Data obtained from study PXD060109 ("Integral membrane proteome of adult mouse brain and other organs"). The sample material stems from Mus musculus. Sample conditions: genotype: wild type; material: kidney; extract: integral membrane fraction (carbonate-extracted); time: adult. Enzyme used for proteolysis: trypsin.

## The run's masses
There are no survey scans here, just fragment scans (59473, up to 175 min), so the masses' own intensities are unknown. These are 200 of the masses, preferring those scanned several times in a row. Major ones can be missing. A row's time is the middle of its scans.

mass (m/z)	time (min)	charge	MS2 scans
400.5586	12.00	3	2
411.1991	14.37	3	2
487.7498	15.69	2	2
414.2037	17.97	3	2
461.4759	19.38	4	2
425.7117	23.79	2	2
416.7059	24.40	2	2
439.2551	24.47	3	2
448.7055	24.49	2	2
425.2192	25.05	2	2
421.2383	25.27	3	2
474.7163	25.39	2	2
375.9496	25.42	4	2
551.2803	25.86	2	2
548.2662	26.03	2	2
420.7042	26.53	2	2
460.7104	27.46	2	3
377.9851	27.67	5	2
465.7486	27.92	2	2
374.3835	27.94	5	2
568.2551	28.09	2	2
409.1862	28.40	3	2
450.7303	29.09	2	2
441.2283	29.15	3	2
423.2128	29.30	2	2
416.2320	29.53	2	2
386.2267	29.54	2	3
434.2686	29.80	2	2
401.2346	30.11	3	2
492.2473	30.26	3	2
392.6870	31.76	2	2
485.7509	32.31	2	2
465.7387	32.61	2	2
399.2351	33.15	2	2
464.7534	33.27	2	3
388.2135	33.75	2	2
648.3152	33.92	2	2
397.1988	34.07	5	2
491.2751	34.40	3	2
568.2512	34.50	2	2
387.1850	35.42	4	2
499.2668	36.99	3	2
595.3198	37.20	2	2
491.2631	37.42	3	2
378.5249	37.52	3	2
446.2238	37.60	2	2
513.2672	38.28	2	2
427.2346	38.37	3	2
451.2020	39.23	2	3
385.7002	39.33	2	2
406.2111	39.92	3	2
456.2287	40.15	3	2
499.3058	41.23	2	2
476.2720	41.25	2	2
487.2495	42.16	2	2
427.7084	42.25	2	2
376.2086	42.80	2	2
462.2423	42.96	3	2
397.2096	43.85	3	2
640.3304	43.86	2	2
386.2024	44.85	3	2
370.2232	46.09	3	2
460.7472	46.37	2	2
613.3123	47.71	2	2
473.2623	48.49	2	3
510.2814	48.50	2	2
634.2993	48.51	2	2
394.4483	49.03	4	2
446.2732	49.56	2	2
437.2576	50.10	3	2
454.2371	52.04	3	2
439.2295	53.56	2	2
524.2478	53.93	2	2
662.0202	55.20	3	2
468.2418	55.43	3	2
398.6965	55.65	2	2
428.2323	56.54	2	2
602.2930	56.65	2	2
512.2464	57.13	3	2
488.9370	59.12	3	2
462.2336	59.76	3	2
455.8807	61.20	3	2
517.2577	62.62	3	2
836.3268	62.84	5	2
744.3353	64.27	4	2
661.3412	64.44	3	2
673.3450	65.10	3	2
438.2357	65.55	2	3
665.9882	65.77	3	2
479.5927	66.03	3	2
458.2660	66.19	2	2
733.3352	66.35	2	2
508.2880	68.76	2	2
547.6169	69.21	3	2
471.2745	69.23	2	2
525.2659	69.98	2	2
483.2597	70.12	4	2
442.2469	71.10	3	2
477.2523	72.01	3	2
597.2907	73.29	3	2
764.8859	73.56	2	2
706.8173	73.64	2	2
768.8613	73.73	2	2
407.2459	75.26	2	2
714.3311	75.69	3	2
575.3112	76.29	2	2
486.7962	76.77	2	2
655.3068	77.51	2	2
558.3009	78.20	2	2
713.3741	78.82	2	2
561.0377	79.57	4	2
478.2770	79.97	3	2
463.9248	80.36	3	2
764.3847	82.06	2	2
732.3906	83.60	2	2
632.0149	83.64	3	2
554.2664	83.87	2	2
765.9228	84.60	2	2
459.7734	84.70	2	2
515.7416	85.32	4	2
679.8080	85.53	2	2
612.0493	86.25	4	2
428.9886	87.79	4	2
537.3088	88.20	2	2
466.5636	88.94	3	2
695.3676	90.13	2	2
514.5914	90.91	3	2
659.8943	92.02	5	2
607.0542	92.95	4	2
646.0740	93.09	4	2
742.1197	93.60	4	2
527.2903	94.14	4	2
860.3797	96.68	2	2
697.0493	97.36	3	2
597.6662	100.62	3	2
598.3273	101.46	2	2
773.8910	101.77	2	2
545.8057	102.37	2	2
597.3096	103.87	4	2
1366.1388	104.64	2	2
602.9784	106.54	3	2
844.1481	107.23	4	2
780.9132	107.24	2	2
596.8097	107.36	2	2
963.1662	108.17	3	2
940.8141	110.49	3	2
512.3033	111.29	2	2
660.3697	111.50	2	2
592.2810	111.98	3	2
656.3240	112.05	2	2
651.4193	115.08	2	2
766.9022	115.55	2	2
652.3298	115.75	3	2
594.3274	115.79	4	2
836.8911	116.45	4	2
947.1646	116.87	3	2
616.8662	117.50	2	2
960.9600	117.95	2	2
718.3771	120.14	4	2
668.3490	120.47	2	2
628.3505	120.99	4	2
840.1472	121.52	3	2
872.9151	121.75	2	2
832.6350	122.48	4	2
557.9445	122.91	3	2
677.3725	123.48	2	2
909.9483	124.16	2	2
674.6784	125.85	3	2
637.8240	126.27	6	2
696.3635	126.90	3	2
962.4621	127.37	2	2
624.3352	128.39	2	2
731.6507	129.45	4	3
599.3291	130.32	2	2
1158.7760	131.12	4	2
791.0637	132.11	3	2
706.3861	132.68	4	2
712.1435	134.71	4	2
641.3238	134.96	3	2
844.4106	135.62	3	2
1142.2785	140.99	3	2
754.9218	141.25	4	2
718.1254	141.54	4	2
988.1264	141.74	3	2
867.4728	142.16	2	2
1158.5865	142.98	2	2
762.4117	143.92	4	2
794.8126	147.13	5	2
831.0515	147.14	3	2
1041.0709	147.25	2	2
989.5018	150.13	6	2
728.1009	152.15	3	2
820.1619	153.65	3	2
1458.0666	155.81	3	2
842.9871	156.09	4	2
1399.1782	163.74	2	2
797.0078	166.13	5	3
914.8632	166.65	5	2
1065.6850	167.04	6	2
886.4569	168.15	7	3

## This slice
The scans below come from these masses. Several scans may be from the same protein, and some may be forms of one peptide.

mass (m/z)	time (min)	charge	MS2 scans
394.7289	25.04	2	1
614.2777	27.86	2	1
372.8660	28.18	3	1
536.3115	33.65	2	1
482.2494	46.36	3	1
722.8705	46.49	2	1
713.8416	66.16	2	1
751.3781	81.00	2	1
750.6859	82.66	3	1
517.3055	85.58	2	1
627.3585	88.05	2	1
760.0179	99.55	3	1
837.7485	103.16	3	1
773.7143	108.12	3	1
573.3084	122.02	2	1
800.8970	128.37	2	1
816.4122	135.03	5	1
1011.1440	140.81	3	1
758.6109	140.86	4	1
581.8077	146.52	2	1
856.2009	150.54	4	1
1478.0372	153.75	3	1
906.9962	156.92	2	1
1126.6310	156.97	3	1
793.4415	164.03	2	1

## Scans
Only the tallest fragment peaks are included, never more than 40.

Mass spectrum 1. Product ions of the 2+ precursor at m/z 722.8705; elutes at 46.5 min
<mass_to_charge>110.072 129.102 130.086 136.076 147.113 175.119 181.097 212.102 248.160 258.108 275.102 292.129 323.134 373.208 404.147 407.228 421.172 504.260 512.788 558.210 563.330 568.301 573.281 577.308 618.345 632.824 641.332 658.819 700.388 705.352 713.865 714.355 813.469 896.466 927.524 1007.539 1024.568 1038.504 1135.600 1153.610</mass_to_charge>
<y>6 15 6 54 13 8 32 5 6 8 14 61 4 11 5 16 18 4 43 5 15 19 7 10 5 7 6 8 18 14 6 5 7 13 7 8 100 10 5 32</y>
Plausible peptides:
#1 YQEPNLHRPYK	very strong, 99%
Peak annotations:
- 1024.57: y8
- 292.13: b2
- 136.08: imm Y
- 512.79: y8^2
- 1153.61: y9
- 568.30: y9-H2O^2
- 421.17: b3
- 700.39: y5
- 407.23: y3
- 129.10: y1-H2O
- 563.33: y4
- 275.10: b2-NH3
- 147.11: y1
- 1038.50: b8
- 577.31: y9^2
- 1007.54: y8-NH3
- 258.11: internal QE
- 813.47: y6
- 632.82: y10-NH3^2
- 713.87: precursor-H2O^2
- 110.07: imm H
- 130.09: y1-NH3
- 641.33: y10^2
- 1135.60: y9-H2O
- 404.15: b3-NH3
- 618.35: internal PNLHR
- 714.36: precursor-NH3^2
- 212.10: internal PN

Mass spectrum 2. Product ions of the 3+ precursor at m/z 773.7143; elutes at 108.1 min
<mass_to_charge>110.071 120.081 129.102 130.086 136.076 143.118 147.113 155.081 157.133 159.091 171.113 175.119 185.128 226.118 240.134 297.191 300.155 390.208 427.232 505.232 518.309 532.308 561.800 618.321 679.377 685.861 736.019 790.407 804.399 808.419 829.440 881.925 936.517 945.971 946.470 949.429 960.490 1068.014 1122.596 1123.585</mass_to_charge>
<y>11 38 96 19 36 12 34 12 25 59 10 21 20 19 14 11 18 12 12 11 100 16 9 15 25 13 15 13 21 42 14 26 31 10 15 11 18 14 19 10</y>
Plausible peptides:
#1 IADEKYNDTFWKEFGTNIK	very strong, 99%
Peak annotations:
- 129.10: y1-H2O
- 159.09: imm W
- 808.42: y7
- 120.08: imm F
- 136.08: imm Y
- 147.11: y1
- 936.52: y8
- 881.93: y14^2
- 679.38: y6
- 157.13: a2
- 185.13: b2
- 130.09: y1-NH3
- 1122.60: y9
- 300.16: b3
- 532.31: y5
- 946.47: y15^2 13C
- 736.02: y18^3
- 1068.01: y17^2
- 790.41: y7-H2O
- 685.86: y11^2
- 949.43: b8
- 945.97: y15^2
- 561.80: y9^2

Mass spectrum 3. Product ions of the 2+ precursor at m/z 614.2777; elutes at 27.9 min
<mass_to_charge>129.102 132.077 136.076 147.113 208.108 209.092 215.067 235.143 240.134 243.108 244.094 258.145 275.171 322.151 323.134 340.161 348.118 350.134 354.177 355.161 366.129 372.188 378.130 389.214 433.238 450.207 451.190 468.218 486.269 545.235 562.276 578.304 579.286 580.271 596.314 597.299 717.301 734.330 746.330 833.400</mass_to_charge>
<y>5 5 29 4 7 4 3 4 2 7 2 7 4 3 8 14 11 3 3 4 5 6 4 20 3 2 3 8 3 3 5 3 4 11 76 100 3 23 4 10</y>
Plausible peptides: not identified

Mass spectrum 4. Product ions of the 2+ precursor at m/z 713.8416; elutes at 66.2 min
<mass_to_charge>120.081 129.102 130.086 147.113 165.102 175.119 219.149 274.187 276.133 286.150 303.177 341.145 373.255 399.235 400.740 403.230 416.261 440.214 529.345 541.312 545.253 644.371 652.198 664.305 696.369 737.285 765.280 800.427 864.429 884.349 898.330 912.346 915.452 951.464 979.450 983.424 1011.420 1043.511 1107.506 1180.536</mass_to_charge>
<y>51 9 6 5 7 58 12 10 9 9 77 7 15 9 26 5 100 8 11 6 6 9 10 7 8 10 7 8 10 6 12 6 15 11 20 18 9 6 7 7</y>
Plausible peptides:
#1 VFNDC[Trioxidation]RDIIQR	strong, 90%
Peak annotations:
- 416.26: y3
- 303.18: y2
- 175.12: y1
- 120.08: imm F
- 400.74: y6^2
- 983.42: a8
- 898.33: b7
- 219.15: a2
- 529.35: y4
- 951.46: y7
- 644.37: y5
- 1011.42: b8
- 286.15: y2-NH3
- 399.24: y3-NH3
- 1180.54: y9
- 664.31: y10^2

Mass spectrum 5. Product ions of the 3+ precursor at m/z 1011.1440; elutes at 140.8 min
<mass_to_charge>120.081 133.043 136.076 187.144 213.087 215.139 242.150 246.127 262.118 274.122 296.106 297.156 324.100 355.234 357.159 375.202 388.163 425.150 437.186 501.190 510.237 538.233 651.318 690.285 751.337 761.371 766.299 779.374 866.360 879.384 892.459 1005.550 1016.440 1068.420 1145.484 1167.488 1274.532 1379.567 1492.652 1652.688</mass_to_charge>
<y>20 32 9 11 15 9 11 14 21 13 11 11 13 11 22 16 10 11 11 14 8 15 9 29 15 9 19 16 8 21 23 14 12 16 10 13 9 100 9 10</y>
Plausible peptides:
#1 LTC[Carbamidomethyl]YLQLLFNIC[Carbamidomethyl]IPDVSDDHIHEES	very strong, 99%
Peak annotations:
- 1379.57: y12
- 133.04: imm C(cam)
- 690.29: y12^2
- 892.46: b7
- 357.16: b3-H2O
- 262.12: internal FN
- 120.08: imm F
- 375.20: internal LFN
- 1068.42: y9
- 779.37: b6
- 538.23: b4
- 751.34: y6
- 213.09: internal PD
- 501.19: y4
- 246.13: internal IC[Carbamidomethyl]-CO
- 1005.55: b8
- 274.12: internal IC[Carbamidomethyl]
- 1167.49: y10
- 324.10: internal C[Carbamidomethyl]Y
- 355.23: internal LQL
- 242.15: internal LQ
- 187.14: a2
- 296.11: internal C[Carbamidomethyl]Y-CO
- 437.19: internal C[Carbamidomethyl]YL
- 425.15: internal TC[Carbamidomethyl]Y
- 1652.69: y14
- 388.16: internal NIC[Carbamidomethyl]
- 1492.65: y13
- 761.37: b6-H2O
- 651.32: b5
- 215.14: b2
- 136.08: imm Y
- 866.36: y7
- 510.24: a4

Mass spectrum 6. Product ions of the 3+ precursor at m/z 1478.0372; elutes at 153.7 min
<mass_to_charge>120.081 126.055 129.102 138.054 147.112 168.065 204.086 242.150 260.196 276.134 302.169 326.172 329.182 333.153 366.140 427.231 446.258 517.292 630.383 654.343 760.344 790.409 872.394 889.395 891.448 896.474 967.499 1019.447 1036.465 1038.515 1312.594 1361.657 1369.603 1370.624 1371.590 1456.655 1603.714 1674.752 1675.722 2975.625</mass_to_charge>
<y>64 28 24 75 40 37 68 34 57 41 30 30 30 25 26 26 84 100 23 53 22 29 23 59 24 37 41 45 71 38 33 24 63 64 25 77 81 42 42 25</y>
Plausible peptides:
#1 LQNAFDAEFPEVSQLIEAIFQGYFAFSGGGC[Carbamidomethyl]FTC[Carbamidomethyl]IAGELK	strong, 90%
Peak annotations:
- 517.29: y5
- 446.26: y4
- 1603.71: y15
- 1456.66: y14
- 1036.47: b9
- 120.08: imm F
- 1369.60: y13
- 889.40: b8
- 260.20: y2
- 654.34: internal PEVSQL
- 1019.45: b9-NH3
- 1674.75: y16
- 276.13: internal FQ
- 147.11: y1
- 1038.52: y9
- 242.15: b2
- 1312.59: y12
- 329.18: internal SQL
- 326.17: internal PEV
- 790.41: y7
- 427.23: b4
- 333.15: internal NAF
- 129.10: y1-H2O
- 1361.66: b12
- 891.45: y8
- 872.39: b8-NH3
- 630.38: y6
- 760.34: b7

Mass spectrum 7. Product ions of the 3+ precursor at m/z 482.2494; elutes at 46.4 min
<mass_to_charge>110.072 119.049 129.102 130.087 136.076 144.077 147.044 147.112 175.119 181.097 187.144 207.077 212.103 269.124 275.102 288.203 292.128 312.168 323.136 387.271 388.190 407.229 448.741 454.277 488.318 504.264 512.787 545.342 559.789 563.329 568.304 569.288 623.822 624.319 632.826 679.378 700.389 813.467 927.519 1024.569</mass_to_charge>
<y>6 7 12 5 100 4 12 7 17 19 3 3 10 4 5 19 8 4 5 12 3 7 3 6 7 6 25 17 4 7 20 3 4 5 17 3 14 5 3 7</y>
Same neutral mass as scan 1, in a different charge state and at about the same time. The peaks in common include that scan's b2, y1, y3, y4, y5, y6, y8 and y8^2.
Plausible peptides:
#1 YQEPNLHRPYK	very strong, 99%
Peak annotations:
- 136.08: imm Y
- 512.79: y8^2
- 568.30: y9-H2O^2
- 632.83: y10-NH3^2
- 700.39: y5
- 129.10: y1-H2O
- 212.10: internal PN
- 292.13: b2
- 147.11: y1
- 407.23: y3
- 1024.57: y8
- 563.33: y4
- 110.07: imm H
- 275.10: b2-NH3
- 813.47: y6
- 130.09: y1-NH3
- 927.52: y7

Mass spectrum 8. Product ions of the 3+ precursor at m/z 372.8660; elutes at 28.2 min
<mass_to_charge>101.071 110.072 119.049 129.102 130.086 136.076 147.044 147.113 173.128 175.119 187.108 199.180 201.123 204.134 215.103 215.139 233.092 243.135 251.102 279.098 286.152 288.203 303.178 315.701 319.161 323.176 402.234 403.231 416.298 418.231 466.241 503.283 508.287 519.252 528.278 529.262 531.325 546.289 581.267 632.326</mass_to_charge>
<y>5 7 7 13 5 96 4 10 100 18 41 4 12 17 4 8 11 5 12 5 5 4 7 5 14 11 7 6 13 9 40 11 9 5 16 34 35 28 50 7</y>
Plausible peptides: not identified

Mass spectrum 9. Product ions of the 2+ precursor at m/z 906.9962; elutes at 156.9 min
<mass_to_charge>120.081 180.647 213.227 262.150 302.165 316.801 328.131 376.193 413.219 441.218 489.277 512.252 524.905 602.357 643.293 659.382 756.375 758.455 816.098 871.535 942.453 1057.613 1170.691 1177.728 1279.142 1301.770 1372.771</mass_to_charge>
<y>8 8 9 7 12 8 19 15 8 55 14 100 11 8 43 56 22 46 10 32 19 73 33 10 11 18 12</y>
Plausible peptides:
#1 C[Pyro-carbamidomethyl]LALAMLWIVGILNSR	moderate, 70%
#2 something else	very weak, 30%
Peak annotations:
- 512.25: b5
- 1057.61: y9
- 659.38: y6
- 441.22: b4
- 758.46: y7
- 643.29: b6
- 1170.69: y10
- 871.54: y8
- 756.38: b7
- 328.13: b3
- 942.45: b8
- 376.19: y3
- 489.28: y4
- 1372.77: y12
- 413.22: a4
- 602.36: y5
- 262.15: y2

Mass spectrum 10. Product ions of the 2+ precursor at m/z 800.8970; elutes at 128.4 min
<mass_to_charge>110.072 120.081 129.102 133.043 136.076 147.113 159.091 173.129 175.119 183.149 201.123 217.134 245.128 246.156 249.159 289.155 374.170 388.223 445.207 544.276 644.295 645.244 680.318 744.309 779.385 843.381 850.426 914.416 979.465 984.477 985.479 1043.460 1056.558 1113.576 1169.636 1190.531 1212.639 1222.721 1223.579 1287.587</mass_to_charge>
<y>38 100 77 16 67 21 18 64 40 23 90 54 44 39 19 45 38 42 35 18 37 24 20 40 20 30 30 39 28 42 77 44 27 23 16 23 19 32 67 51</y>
Plausible peptides:
#1 SILPFEAVVC[Carbamidomethyl]M[Oxidation]YR	very strong, 99%
Peak annotations:
- 120.08: imm F
- 201.12: b2
- 136.08: imm Y
- 1223.58: y10-CH4SO
- 173.13: a2
- 217.13: internal PF-CO
- 1287.59: y10
- 1043.46: y8
- 245.13: internal PF
- 175.12: y1
- 744.31: y5
- 914.42: y7
- 374.17: internal PFE
- 644.30: y10^2
- 445.21: internal PFEA
- 843.38: y6
- 850.43: y7-CH4SO
- 979.47: y8-CH4SO
- 645.24: y4
- 1190.53: y9
- 680.32: y5-CH4SO
- 779.39: y6-CH4SO
- 544.28: internal PFEAV
- 133.04: imm C(cam)

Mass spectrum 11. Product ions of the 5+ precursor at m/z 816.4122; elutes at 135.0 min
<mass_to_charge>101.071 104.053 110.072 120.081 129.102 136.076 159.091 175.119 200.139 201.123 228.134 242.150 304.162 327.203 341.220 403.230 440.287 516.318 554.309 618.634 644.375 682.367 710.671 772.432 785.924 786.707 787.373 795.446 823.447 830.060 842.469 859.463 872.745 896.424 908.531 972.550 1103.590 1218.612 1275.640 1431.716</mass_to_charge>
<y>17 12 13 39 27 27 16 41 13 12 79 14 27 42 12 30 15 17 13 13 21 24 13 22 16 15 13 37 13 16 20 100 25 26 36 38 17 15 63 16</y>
Plausible peptides:
#1 KPC[Carbamidomethyl]PVQIVLAHEDDHNFELDEEALEQILLQEHIR	strong, 90%
Peak annotations:
- 175.12: y1
- 120.08: imm F
- 795.45: y6
- 908.53: y7
- 403.23: b7-H2O^2
- 896.42: b23^3
- 872.75: b22^3
- 682.37: y5
- 101.07: imm Q
- 1218.61: b31^3
- 786.71: b20^3
- 710.67: b18^3
- 554.31: y4
- 618.63: b16^3
- 823.45: b7
- 110.07: imm H
- 341.22: internal VQI
Looks chimeric with: VQVLTAGSLMGVGDM[Oxidation]ISQQLVER, 3+, precursor 816.43. Ions: b2 228.13, y2 304.16, b3 327.20, b4 440.29, y4 516.32, y5 644.38, y6 772.43, y7 859.46, y8 972.55

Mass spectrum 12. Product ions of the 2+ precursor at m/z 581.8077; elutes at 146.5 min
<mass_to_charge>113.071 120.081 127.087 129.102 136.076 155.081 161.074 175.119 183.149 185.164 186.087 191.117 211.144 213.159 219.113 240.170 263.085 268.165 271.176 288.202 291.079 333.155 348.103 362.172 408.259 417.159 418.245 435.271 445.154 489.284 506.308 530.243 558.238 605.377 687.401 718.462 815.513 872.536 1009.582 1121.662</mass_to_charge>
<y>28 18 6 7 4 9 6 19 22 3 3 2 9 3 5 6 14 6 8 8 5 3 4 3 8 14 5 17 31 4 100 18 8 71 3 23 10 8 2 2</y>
Plausible peptides:
#1 C[Pyro-carbamidomethyl]FGPLVAFLR	moderate, 75%
#2 something else	very weak, 25%
Peak annotations:
- 506.31: y4
- 605.38: y5
- 445.15: b4
- 718.46: y6
- 183.15: internal PL-CO
- 175.12: y1
- 530.24: a5
- 120.08: imm F
- 435.27: y3
- 417.16: a4
- 263.09: a2
- 815.51: y7
- 211.14: internal PL
- 155.08: internal GP
- 558.24: b5
- 408.26: y7^2
- 288.20: y2
- 271.18: y2-NH3
- 872.54: y8
- 127.09: internal GP-CO
- 268.17: internal GPL
- 291.08: b2
- 219.11: internal AF
- 418.25: y3-NH3
- 348.10: b3
- 489.28: y4-NH3
- 185.16: internal LV-CO
- 213.16: internal LV
- 191.12: internal AF-CO

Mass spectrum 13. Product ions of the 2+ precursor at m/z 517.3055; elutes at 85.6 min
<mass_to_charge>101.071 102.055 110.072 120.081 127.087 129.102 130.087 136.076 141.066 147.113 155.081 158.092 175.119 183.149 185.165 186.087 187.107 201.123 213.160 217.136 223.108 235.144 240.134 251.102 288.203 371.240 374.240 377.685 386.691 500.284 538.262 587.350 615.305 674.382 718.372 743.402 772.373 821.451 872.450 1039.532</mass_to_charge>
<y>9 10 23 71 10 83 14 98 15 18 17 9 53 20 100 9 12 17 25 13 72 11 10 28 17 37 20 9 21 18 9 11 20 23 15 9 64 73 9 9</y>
Plausible peptides:
#1 LVFSNVNLK	very strong, 99%
Peak annotations:
- 185.17: a2
- 129.10: y1-H2O
- 821.45: y7
- 120.08: imm F
- 213.16: b2
- 674.38: y6
- 374.24: y3
- 147.11: y1
- 130.09: y1-NH3
- 587.35: y5

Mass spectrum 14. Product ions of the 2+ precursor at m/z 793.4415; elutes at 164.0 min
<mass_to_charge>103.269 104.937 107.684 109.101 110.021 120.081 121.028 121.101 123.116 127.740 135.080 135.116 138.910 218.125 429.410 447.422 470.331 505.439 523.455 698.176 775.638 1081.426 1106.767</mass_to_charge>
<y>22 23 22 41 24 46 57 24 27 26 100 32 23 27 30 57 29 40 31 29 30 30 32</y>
Plausible peptides:
#1 MNTNDANVKKLLPK	weak, 60%
#2 something else	weak, 40%
Peak annotations:
- 470.33: y4

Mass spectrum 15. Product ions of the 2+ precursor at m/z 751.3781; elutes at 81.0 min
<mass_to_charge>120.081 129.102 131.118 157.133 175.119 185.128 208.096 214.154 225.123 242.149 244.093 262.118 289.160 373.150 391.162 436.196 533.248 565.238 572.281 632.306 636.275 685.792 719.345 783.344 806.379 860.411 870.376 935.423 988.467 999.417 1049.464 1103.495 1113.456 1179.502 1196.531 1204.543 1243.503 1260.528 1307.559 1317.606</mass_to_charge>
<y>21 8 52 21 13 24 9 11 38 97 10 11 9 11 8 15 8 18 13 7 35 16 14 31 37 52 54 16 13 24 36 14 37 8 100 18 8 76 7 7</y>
Plausible peptides:
#1 AILTDQPMVC[Carbamidomethyl]TPR	very strong, 99%
Peak annotations:
- 860.41: y7
- 185.13: b2
- 157.13: a2
- 1204.54: y10
- 1103.50: y9
- 175.12: y1
- 988.47: y8
- 533.25: y4
Looks chimeric with: IQFNESFAEM[Oxidation]NR, 2+, precursor 751.34. Ions: b2 242.15, y2 289.16, y3 436.20, y4 565.24, b5 632.31, y5 636.28, y6 783.34, y7 870.38, y8 999.42, y9 1113.46, y10 1260.53

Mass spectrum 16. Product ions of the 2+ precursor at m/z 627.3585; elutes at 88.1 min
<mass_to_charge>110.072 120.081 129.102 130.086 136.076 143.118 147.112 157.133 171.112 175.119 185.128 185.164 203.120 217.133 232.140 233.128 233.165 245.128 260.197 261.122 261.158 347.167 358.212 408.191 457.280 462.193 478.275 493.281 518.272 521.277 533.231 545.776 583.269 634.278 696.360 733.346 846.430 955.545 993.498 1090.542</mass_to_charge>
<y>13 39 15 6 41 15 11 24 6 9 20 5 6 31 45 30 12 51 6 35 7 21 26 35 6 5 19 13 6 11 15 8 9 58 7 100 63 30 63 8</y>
Plausible peptides:
#1 ALNPEENLIIK	moderate, 80%
#2 something else	very weak, 20%
Peak annotations:
- 955.55: y8
- 157.13: a2
- 185.13: b2
- 478.28: y8^2
- 129.10: y1-H2O
- 147.11: y1
- 130.09: y1-NH3
- 260.20: y2

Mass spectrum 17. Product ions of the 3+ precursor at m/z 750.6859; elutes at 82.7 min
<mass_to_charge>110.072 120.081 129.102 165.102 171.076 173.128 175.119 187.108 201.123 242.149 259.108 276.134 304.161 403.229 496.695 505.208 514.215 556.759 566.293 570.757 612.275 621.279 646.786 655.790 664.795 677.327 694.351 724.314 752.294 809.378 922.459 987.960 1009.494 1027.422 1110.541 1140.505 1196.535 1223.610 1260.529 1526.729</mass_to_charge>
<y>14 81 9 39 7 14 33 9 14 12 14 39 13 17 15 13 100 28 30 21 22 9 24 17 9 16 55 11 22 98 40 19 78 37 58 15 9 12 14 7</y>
Plausible peptides:
#1 FQSSHHSTDITSLDQYVER	very strong, 99%
Peak annotations:
- 514.22: b9^2
- 809.38: y6
- 120.08: imm F
- 1009.49: y8
- 1110.54: y9
- 694.35: y5
- 922.46: y7
- 276.13: b2
- 1027.42: b9
- 175.12: y1
- 566.29: y4
- 612.28: b11-H2O^2
- 570.76: b10^2
- 987.96: y17^2
- 655.79: b12-H2O^2
- 403.23: y3
- 677.33: y5-NH3
- 1140.51: b10
- 110.07: imm H
- 259.11: b2-NH3
- 201.12: internal SL
- 173.13: internal SL-CO
- 505.21: b9-H2O^2
- 304.16: y2
- 724.31: b6
- 664.80: b12^2
- 621.28: b11^2
- 1526.73: y13

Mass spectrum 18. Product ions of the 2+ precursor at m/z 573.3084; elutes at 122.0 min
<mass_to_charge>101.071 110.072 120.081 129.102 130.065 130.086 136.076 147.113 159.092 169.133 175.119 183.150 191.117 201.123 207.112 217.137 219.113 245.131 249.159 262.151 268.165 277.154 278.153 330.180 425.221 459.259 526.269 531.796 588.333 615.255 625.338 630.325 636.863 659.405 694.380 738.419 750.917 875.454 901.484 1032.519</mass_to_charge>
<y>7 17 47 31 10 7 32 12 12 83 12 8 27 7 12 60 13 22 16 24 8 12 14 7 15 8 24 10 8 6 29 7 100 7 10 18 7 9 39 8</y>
Plausible peptides:
#1 LMYIVTFMK	very strong, 99%
Peak annotations:
- 217.14: a2
- 120.08: imm F
- 901.48: y7
- 136.08: imm Y
- 129.10: y1-H2O
- 625.34: y5
- 526.27: y4
- 245.13: b2
- 738.42: y6
- 249.16: internal YI-CO
- 425.22: y3
- 278.15: y2
- 147.11: y1
- 277.15: internal YI
- 1032.52: y8
- 130.09: y1-NH3
- 201.12: internal VT

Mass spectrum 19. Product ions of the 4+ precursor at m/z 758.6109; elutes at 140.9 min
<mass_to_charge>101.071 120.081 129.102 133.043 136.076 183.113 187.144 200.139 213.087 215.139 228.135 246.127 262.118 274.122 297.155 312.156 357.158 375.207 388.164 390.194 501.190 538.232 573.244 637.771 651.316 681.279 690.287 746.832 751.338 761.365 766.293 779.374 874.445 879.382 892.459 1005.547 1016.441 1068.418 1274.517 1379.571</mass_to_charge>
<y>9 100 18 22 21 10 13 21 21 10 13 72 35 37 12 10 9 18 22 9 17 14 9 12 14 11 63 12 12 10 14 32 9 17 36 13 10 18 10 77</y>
The same neutral mass as scan 5, in a different charge state and at about the same time. The peaks in common include that scan's b6, b7, b8, y4, y6, y9, y12 and y12^2.
Plausible peptides:
#1 LTC[Carbamidomethyl]YLQLLFNIC[Carbamidomethyl]IPDVSDDHIHEES	strong, 90%
Peak annotations:
- 120.08: imm F
- 1379.57: y12
- 246.13: internal IC[Carbamidomethyl]-CO
- 690.29: y12^2
- 274.12: internal IC[Carbamidomethyl]
- 892.46: b7
- 262.12: internal FN
- 779.37: b6
- 133.04: imm C(cam)
- 388.16: internal NIC[Carbamidomethyl]
- 213.09: internal PD
- 136.08: imm Y
- 200.14: internal NI-CO
- 1068.42: y9
- 501.19: y4
- 651.32: b5
- 538.23: b4
- 1005.55: b8
- 228.14: internal NI
- 187.14: a2
- 751.34: y6
- 746.83: y13^2
- 681.28: y12-H2O^2
- 761.37: b6-H2O
- 215.14: b2
- 312.16: internal PDV
- 357.16: b3-H2O
- 874.45: b7-H2O
- 101.07: imm Q

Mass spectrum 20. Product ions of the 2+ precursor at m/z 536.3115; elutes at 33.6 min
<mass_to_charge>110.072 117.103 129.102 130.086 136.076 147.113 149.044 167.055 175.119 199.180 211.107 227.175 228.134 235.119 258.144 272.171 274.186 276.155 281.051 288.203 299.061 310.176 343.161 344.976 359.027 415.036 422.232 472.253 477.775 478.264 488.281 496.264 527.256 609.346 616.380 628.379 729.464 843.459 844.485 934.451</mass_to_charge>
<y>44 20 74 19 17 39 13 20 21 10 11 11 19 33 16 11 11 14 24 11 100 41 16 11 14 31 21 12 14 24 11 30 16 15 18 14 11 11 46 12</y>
Plausible peptides:
#1 VQDIKNNLK	very strong, 99%
Peak annotations:
- 129.10: y1-H2O
- 844.49: y7
- 147.11: y1
- 478.26: y8-NH3^2
- 228.13: b2
- 130.09: y1-NH3
- 616.38: y5
- 343.16: b3
- 477.78: y8-H2O^2
- 729.46: y6
- 488.28: y4
- 211.11: b2-NH3

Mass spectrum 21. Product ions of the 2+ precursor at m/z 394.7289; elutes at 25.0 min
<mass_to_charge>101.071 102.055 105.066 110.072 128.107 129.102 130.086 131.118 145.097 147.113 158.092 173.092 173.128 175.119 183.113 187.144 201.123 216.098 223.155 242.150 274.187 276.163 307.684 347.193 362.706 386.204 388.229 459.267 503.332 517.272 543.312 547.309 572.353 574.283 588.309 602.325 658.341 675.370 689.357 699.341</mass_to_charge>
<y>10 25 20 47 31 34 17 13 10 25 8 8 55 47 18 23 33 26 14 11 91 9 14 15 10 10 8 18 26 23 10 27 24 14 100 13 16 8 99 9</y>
Plausible peptides:
#1 LQTVAEK	moderate, 70%
#2 something else	very weak, 30%
Peak annotations:
- 129.10: y1-H2O
- 547.31: y5
- 147.11: y1
- 102.06: imm E
- 130.09: y1-NH3
- 658.34: y6-NH3
- 347.19: y3
- 242.15: b2
- 101.07: imm Q
- 675.37: y6

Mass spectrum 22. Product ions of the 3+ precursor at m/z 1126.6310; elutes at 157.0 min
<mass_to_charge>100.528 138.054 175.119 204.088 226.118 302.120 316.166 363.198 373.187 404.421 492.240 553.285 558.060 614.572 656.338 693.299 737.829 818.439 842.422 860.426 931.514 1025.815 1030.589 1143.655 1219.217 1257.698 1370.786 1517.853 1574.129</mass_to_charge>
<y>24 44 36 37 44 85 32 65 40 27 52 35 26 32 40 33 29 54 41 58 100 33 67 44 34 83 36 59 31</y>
Plausible peptides:
#1 VIPQFTWTVPFAISASLFINLVINVLETSR selected as M+2	strong, 90%
Peak annotations:
- 931.51: y8
- 1257.70: y11
- 1030.59: y9
- 363.20: y3
- 1517.85: y13
- 818.44: y7
- 492.24: y4
- 1143.66: y10
- 226.12: internal PQ
- 373.19: internal PQF
- 1370.79: y12
- 175.12: y1
- 316.17: internal PFA

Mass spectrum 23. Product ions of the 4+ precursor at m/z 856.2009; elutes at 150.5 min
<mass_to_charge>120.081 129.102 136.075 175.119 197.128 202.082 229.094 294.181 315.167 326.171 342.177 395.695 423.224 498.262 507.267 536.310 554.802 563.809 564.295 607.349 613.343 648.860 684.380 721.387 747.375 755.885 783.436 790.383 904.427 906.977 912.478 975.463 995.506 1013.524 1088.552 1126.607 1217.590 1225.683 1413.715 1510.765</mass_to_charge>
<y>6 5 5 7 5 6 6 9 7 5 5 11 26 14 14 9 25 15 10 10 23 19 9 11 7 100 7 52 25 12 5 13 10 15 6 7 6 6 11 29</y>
Plausible peptides:
#1 NNLKEAIETIVAAMSNLVPPVELANPENQFR	very strong, 99%
Peak annotations:
- 755.89: y13^2
- 790.38: y6
- 1510.77: y13
- 423.22: internal PPVE
- 554.80: b10-H2O^2
- 904.43: y7
- 613.34: b11^2
- 648.86: b12^2
- 1013.52: b9
- 563.81: b10^2
- 498.26: b9-H2O^2
- 507.27: b9^2
- 975.46: y8
- 906.98: b17^2
- 395.70: y6^2
- 1413.72: y12
- 995.51: b9-H2O
- 607.35: internal PPVELA
- 294.18: internal VPP
- 684.38: b13^2
- 536.31: internal PPVEL
- 315.17: internal SNL
- 1126.61: b10
- 783.44: b7
- 175.12: y1
- 747.38: y13-NH3^2
- 1088.55: y9
- 120.08: imm F
- 1217.59: y10
- 202.08: internal SN
- 229.09: b2
- 1225.68: b11
- 342.18: b3
- 912.48: b8
- 197.13: internal VP
- 326.17: internal PVE

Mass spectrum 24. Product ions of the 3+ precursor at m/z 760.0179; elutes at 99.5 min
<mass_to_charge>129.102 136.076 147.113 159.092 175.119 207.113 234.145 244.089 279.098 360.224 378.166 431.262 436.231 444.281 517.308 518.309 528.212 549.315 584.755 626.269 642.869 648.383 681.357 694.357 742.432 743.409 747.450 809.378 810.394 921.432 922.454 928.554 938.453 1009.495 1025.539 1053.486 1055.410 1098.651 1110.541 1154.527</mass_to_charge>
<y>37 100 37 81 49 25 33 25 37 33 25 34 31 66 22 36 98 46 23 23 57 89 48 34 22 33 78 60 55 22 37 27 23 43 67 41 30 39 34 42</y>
Plausible peptides:
#1 [Formyl]-FQSSHHSTDITSLDQYVER	very weak, 35%
#2 something else	moderate, 65%
Peak annotations:
- 136.08: imm Y
- 528.21: b9^2
- 809.38: y6
- 175.12: y1
- 1009.50: y8
- 922.45: y7
- 1110.54: y9
- 694.36: y5
- 1055.41: b9
- 584.76: b10^2
- 626.27: b11-H2O^2

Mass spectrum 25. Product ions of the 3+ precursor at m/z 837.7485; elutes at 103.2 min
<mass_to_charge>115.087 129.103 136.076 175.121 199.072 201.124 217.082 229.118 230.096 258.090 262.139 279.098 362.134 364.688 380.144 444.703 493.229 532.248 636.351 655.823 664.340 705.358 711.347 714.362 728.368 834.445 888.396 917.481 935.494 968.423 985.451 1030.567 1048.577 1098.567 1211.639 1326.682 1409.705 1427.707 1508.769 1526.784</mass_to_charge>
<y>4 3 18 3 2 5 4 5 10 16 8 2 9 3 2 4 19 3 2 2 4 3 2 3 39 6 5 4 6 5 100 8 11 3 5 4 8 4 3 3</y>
Plausible peptides:
#1 VEANLHGLTLYDTVPC[Carbamidomethyl]PVNNER	very strong, 99%
Peak annotations:
- 985.45: y8
- 728.37: y6
- 493.23: y8^2
- 136.08: imm Y
- 258.09: internal PC[Carbamidomethyl]
- 1048.58: b10
- 230.10: internal PC[Carbamidomethyl]-CO
- 362.13: internal YDT-H2O
- 1409.71: b13-H2O
- 1030.57: b10-H2O
- 935.49: b9
- 834.45: b8
- 229.12: b2
- 201.12: a2
- 1211.64: b11
- 888.40: y7
- 968.42: y8-NH3
- 664.34: b6
- 217.08: internal DT
- 917.48: b9-H2O
- 444.70: y7^2
- 1427.71: b13
- 364.69: y6^2
- 175.12: y1
- 714.36: b13^2
- 532.25: y4
- 705.36: b13-H2O^2
- 1508.77: b14-H2O
- 1526.78: b14
- 380.14: internal YDT
- 279.10: internal YD
- 711.35: y6-NH3
- 199.07: internal DT-H2O

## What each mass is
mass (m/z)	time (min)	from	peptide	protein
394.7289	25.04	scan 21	LQTVAEK (uncertain)	Ddb1, if the peptide is right
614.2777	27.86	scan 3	unassigned	-
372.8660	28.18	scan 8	unassigned	-
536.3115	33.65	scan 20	VQDIKNNLK	Gnas
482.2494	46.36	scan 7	YQEPNLHRPYK	Slc7a13
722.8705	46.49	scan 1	YQEPNLHRPYK	Slc7a13
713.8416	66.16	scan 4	VFNDC[Trioxidation]RDIIQR	Gnas (or a close relative)
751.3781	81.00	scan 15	AILTDQPMVC[Carbamidomethyl]TPR	Rdh10
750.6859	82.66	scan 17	FQSSHHSTDITSLDQYVER	Hsp90b1
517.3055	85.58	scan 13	LVFSNVNLK	Ddb1
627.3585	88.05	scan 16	ALNPEENLIIK (uncertain)	Dram2, if the peptide is right
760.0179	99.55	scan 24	[Formyl]-FQSSHHSTDITSLDQYVER (only a guess)	Hsp90b1, if the peptide is right
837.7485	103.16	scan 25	VEANLHGLTLYDTVPC[Carbamidomethyl]PVNNER	Dram2
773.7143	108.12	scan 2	IADEKYNDTFWKEFGTNIK	Hsp90b1
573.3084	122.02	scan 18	LMYIVTFMK	Rdh10
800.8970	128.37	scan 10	SILPFEAVVC[Carbamidomethyl]M[Oxidation]YR	Rdh10
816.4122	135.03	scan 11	KPC[Carbamidomethyl]PVQIVLAHEDDHNFELDEEALEQILLQEHIR	Atl2
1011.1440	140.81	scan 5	LTC[Carbamidomethyl]YLQLLFNIC[Carbamidomethyl]IPDVSDDHIHEES	Slc7a13
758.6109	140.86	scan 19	LTC[Carbamidomethyl]YLQLLFNIC[Carbamidomethyl]IPDVSDDHIHEES	Slc7a13
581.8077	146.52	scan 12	C[Pyro-carbamidomethyl]FGPLVAFLR (uncertain)	Slc7a13, if the peptide is right
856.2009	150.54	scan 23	NNLKEAIETIVAAMSNLVPPVELANPENQFR	Gnas
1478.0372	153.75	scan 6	LQNAFDAEFPEVSQLIEAIFQGYFAFSGGGC[Carbamidomethyl]FTC[Carbamidomethyl]IAGELK	Slc7a13
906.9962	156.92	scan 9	C[Pyro-carbamidomethyl]LALAMLWIVGILNSR (uncertain)	Slc7a13, if the peptide is right
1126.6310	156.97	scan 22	VIPQFTWTVPFAISASLFINLVINVLETSR selected as M+2	Slc7a13
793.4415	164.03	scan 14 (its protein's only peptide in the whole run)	MNTNDANVKKLLPK (uncertain)	Uncharacterized protein C5orf52 homolog (Q9CR34), if the peptide is right (rests on one peptide)

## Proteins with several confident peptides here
- Scans 1, 5, 6, 7, 19 and 22: 4 peptides of Solute carrier family 7 member 13 (Slc7a13, Q91WN3). These scans cover residues 195-234, 285-314, 385-395 and 454-478 of its 478 residues. Scans 9 and 12 may belong here too.
- Scans 2 and 17: 2 peptides of Endoplasmin (Hsp90b1, P08113). These scans cover residues 475-493 and 512-530 of its 802 residues. Scan 24 may belong here too.
- Scans 4, 20 and 23: 3 peptides of Guanine nucleotide-binding protein G(s) subunit alpha isoforms XLas (Gnas, Q6R0H7). These scans cover residues 831-866 and 1114-1124 of its 1133 residues. 1 of the peptides could also come from a close relative.
- Scans 10, 15 and 18: 3 peptides of Retinol dehydrogenase 10 (Rdh10, Q8VCH7). These scans cover residues 279-313 of its 341 residues.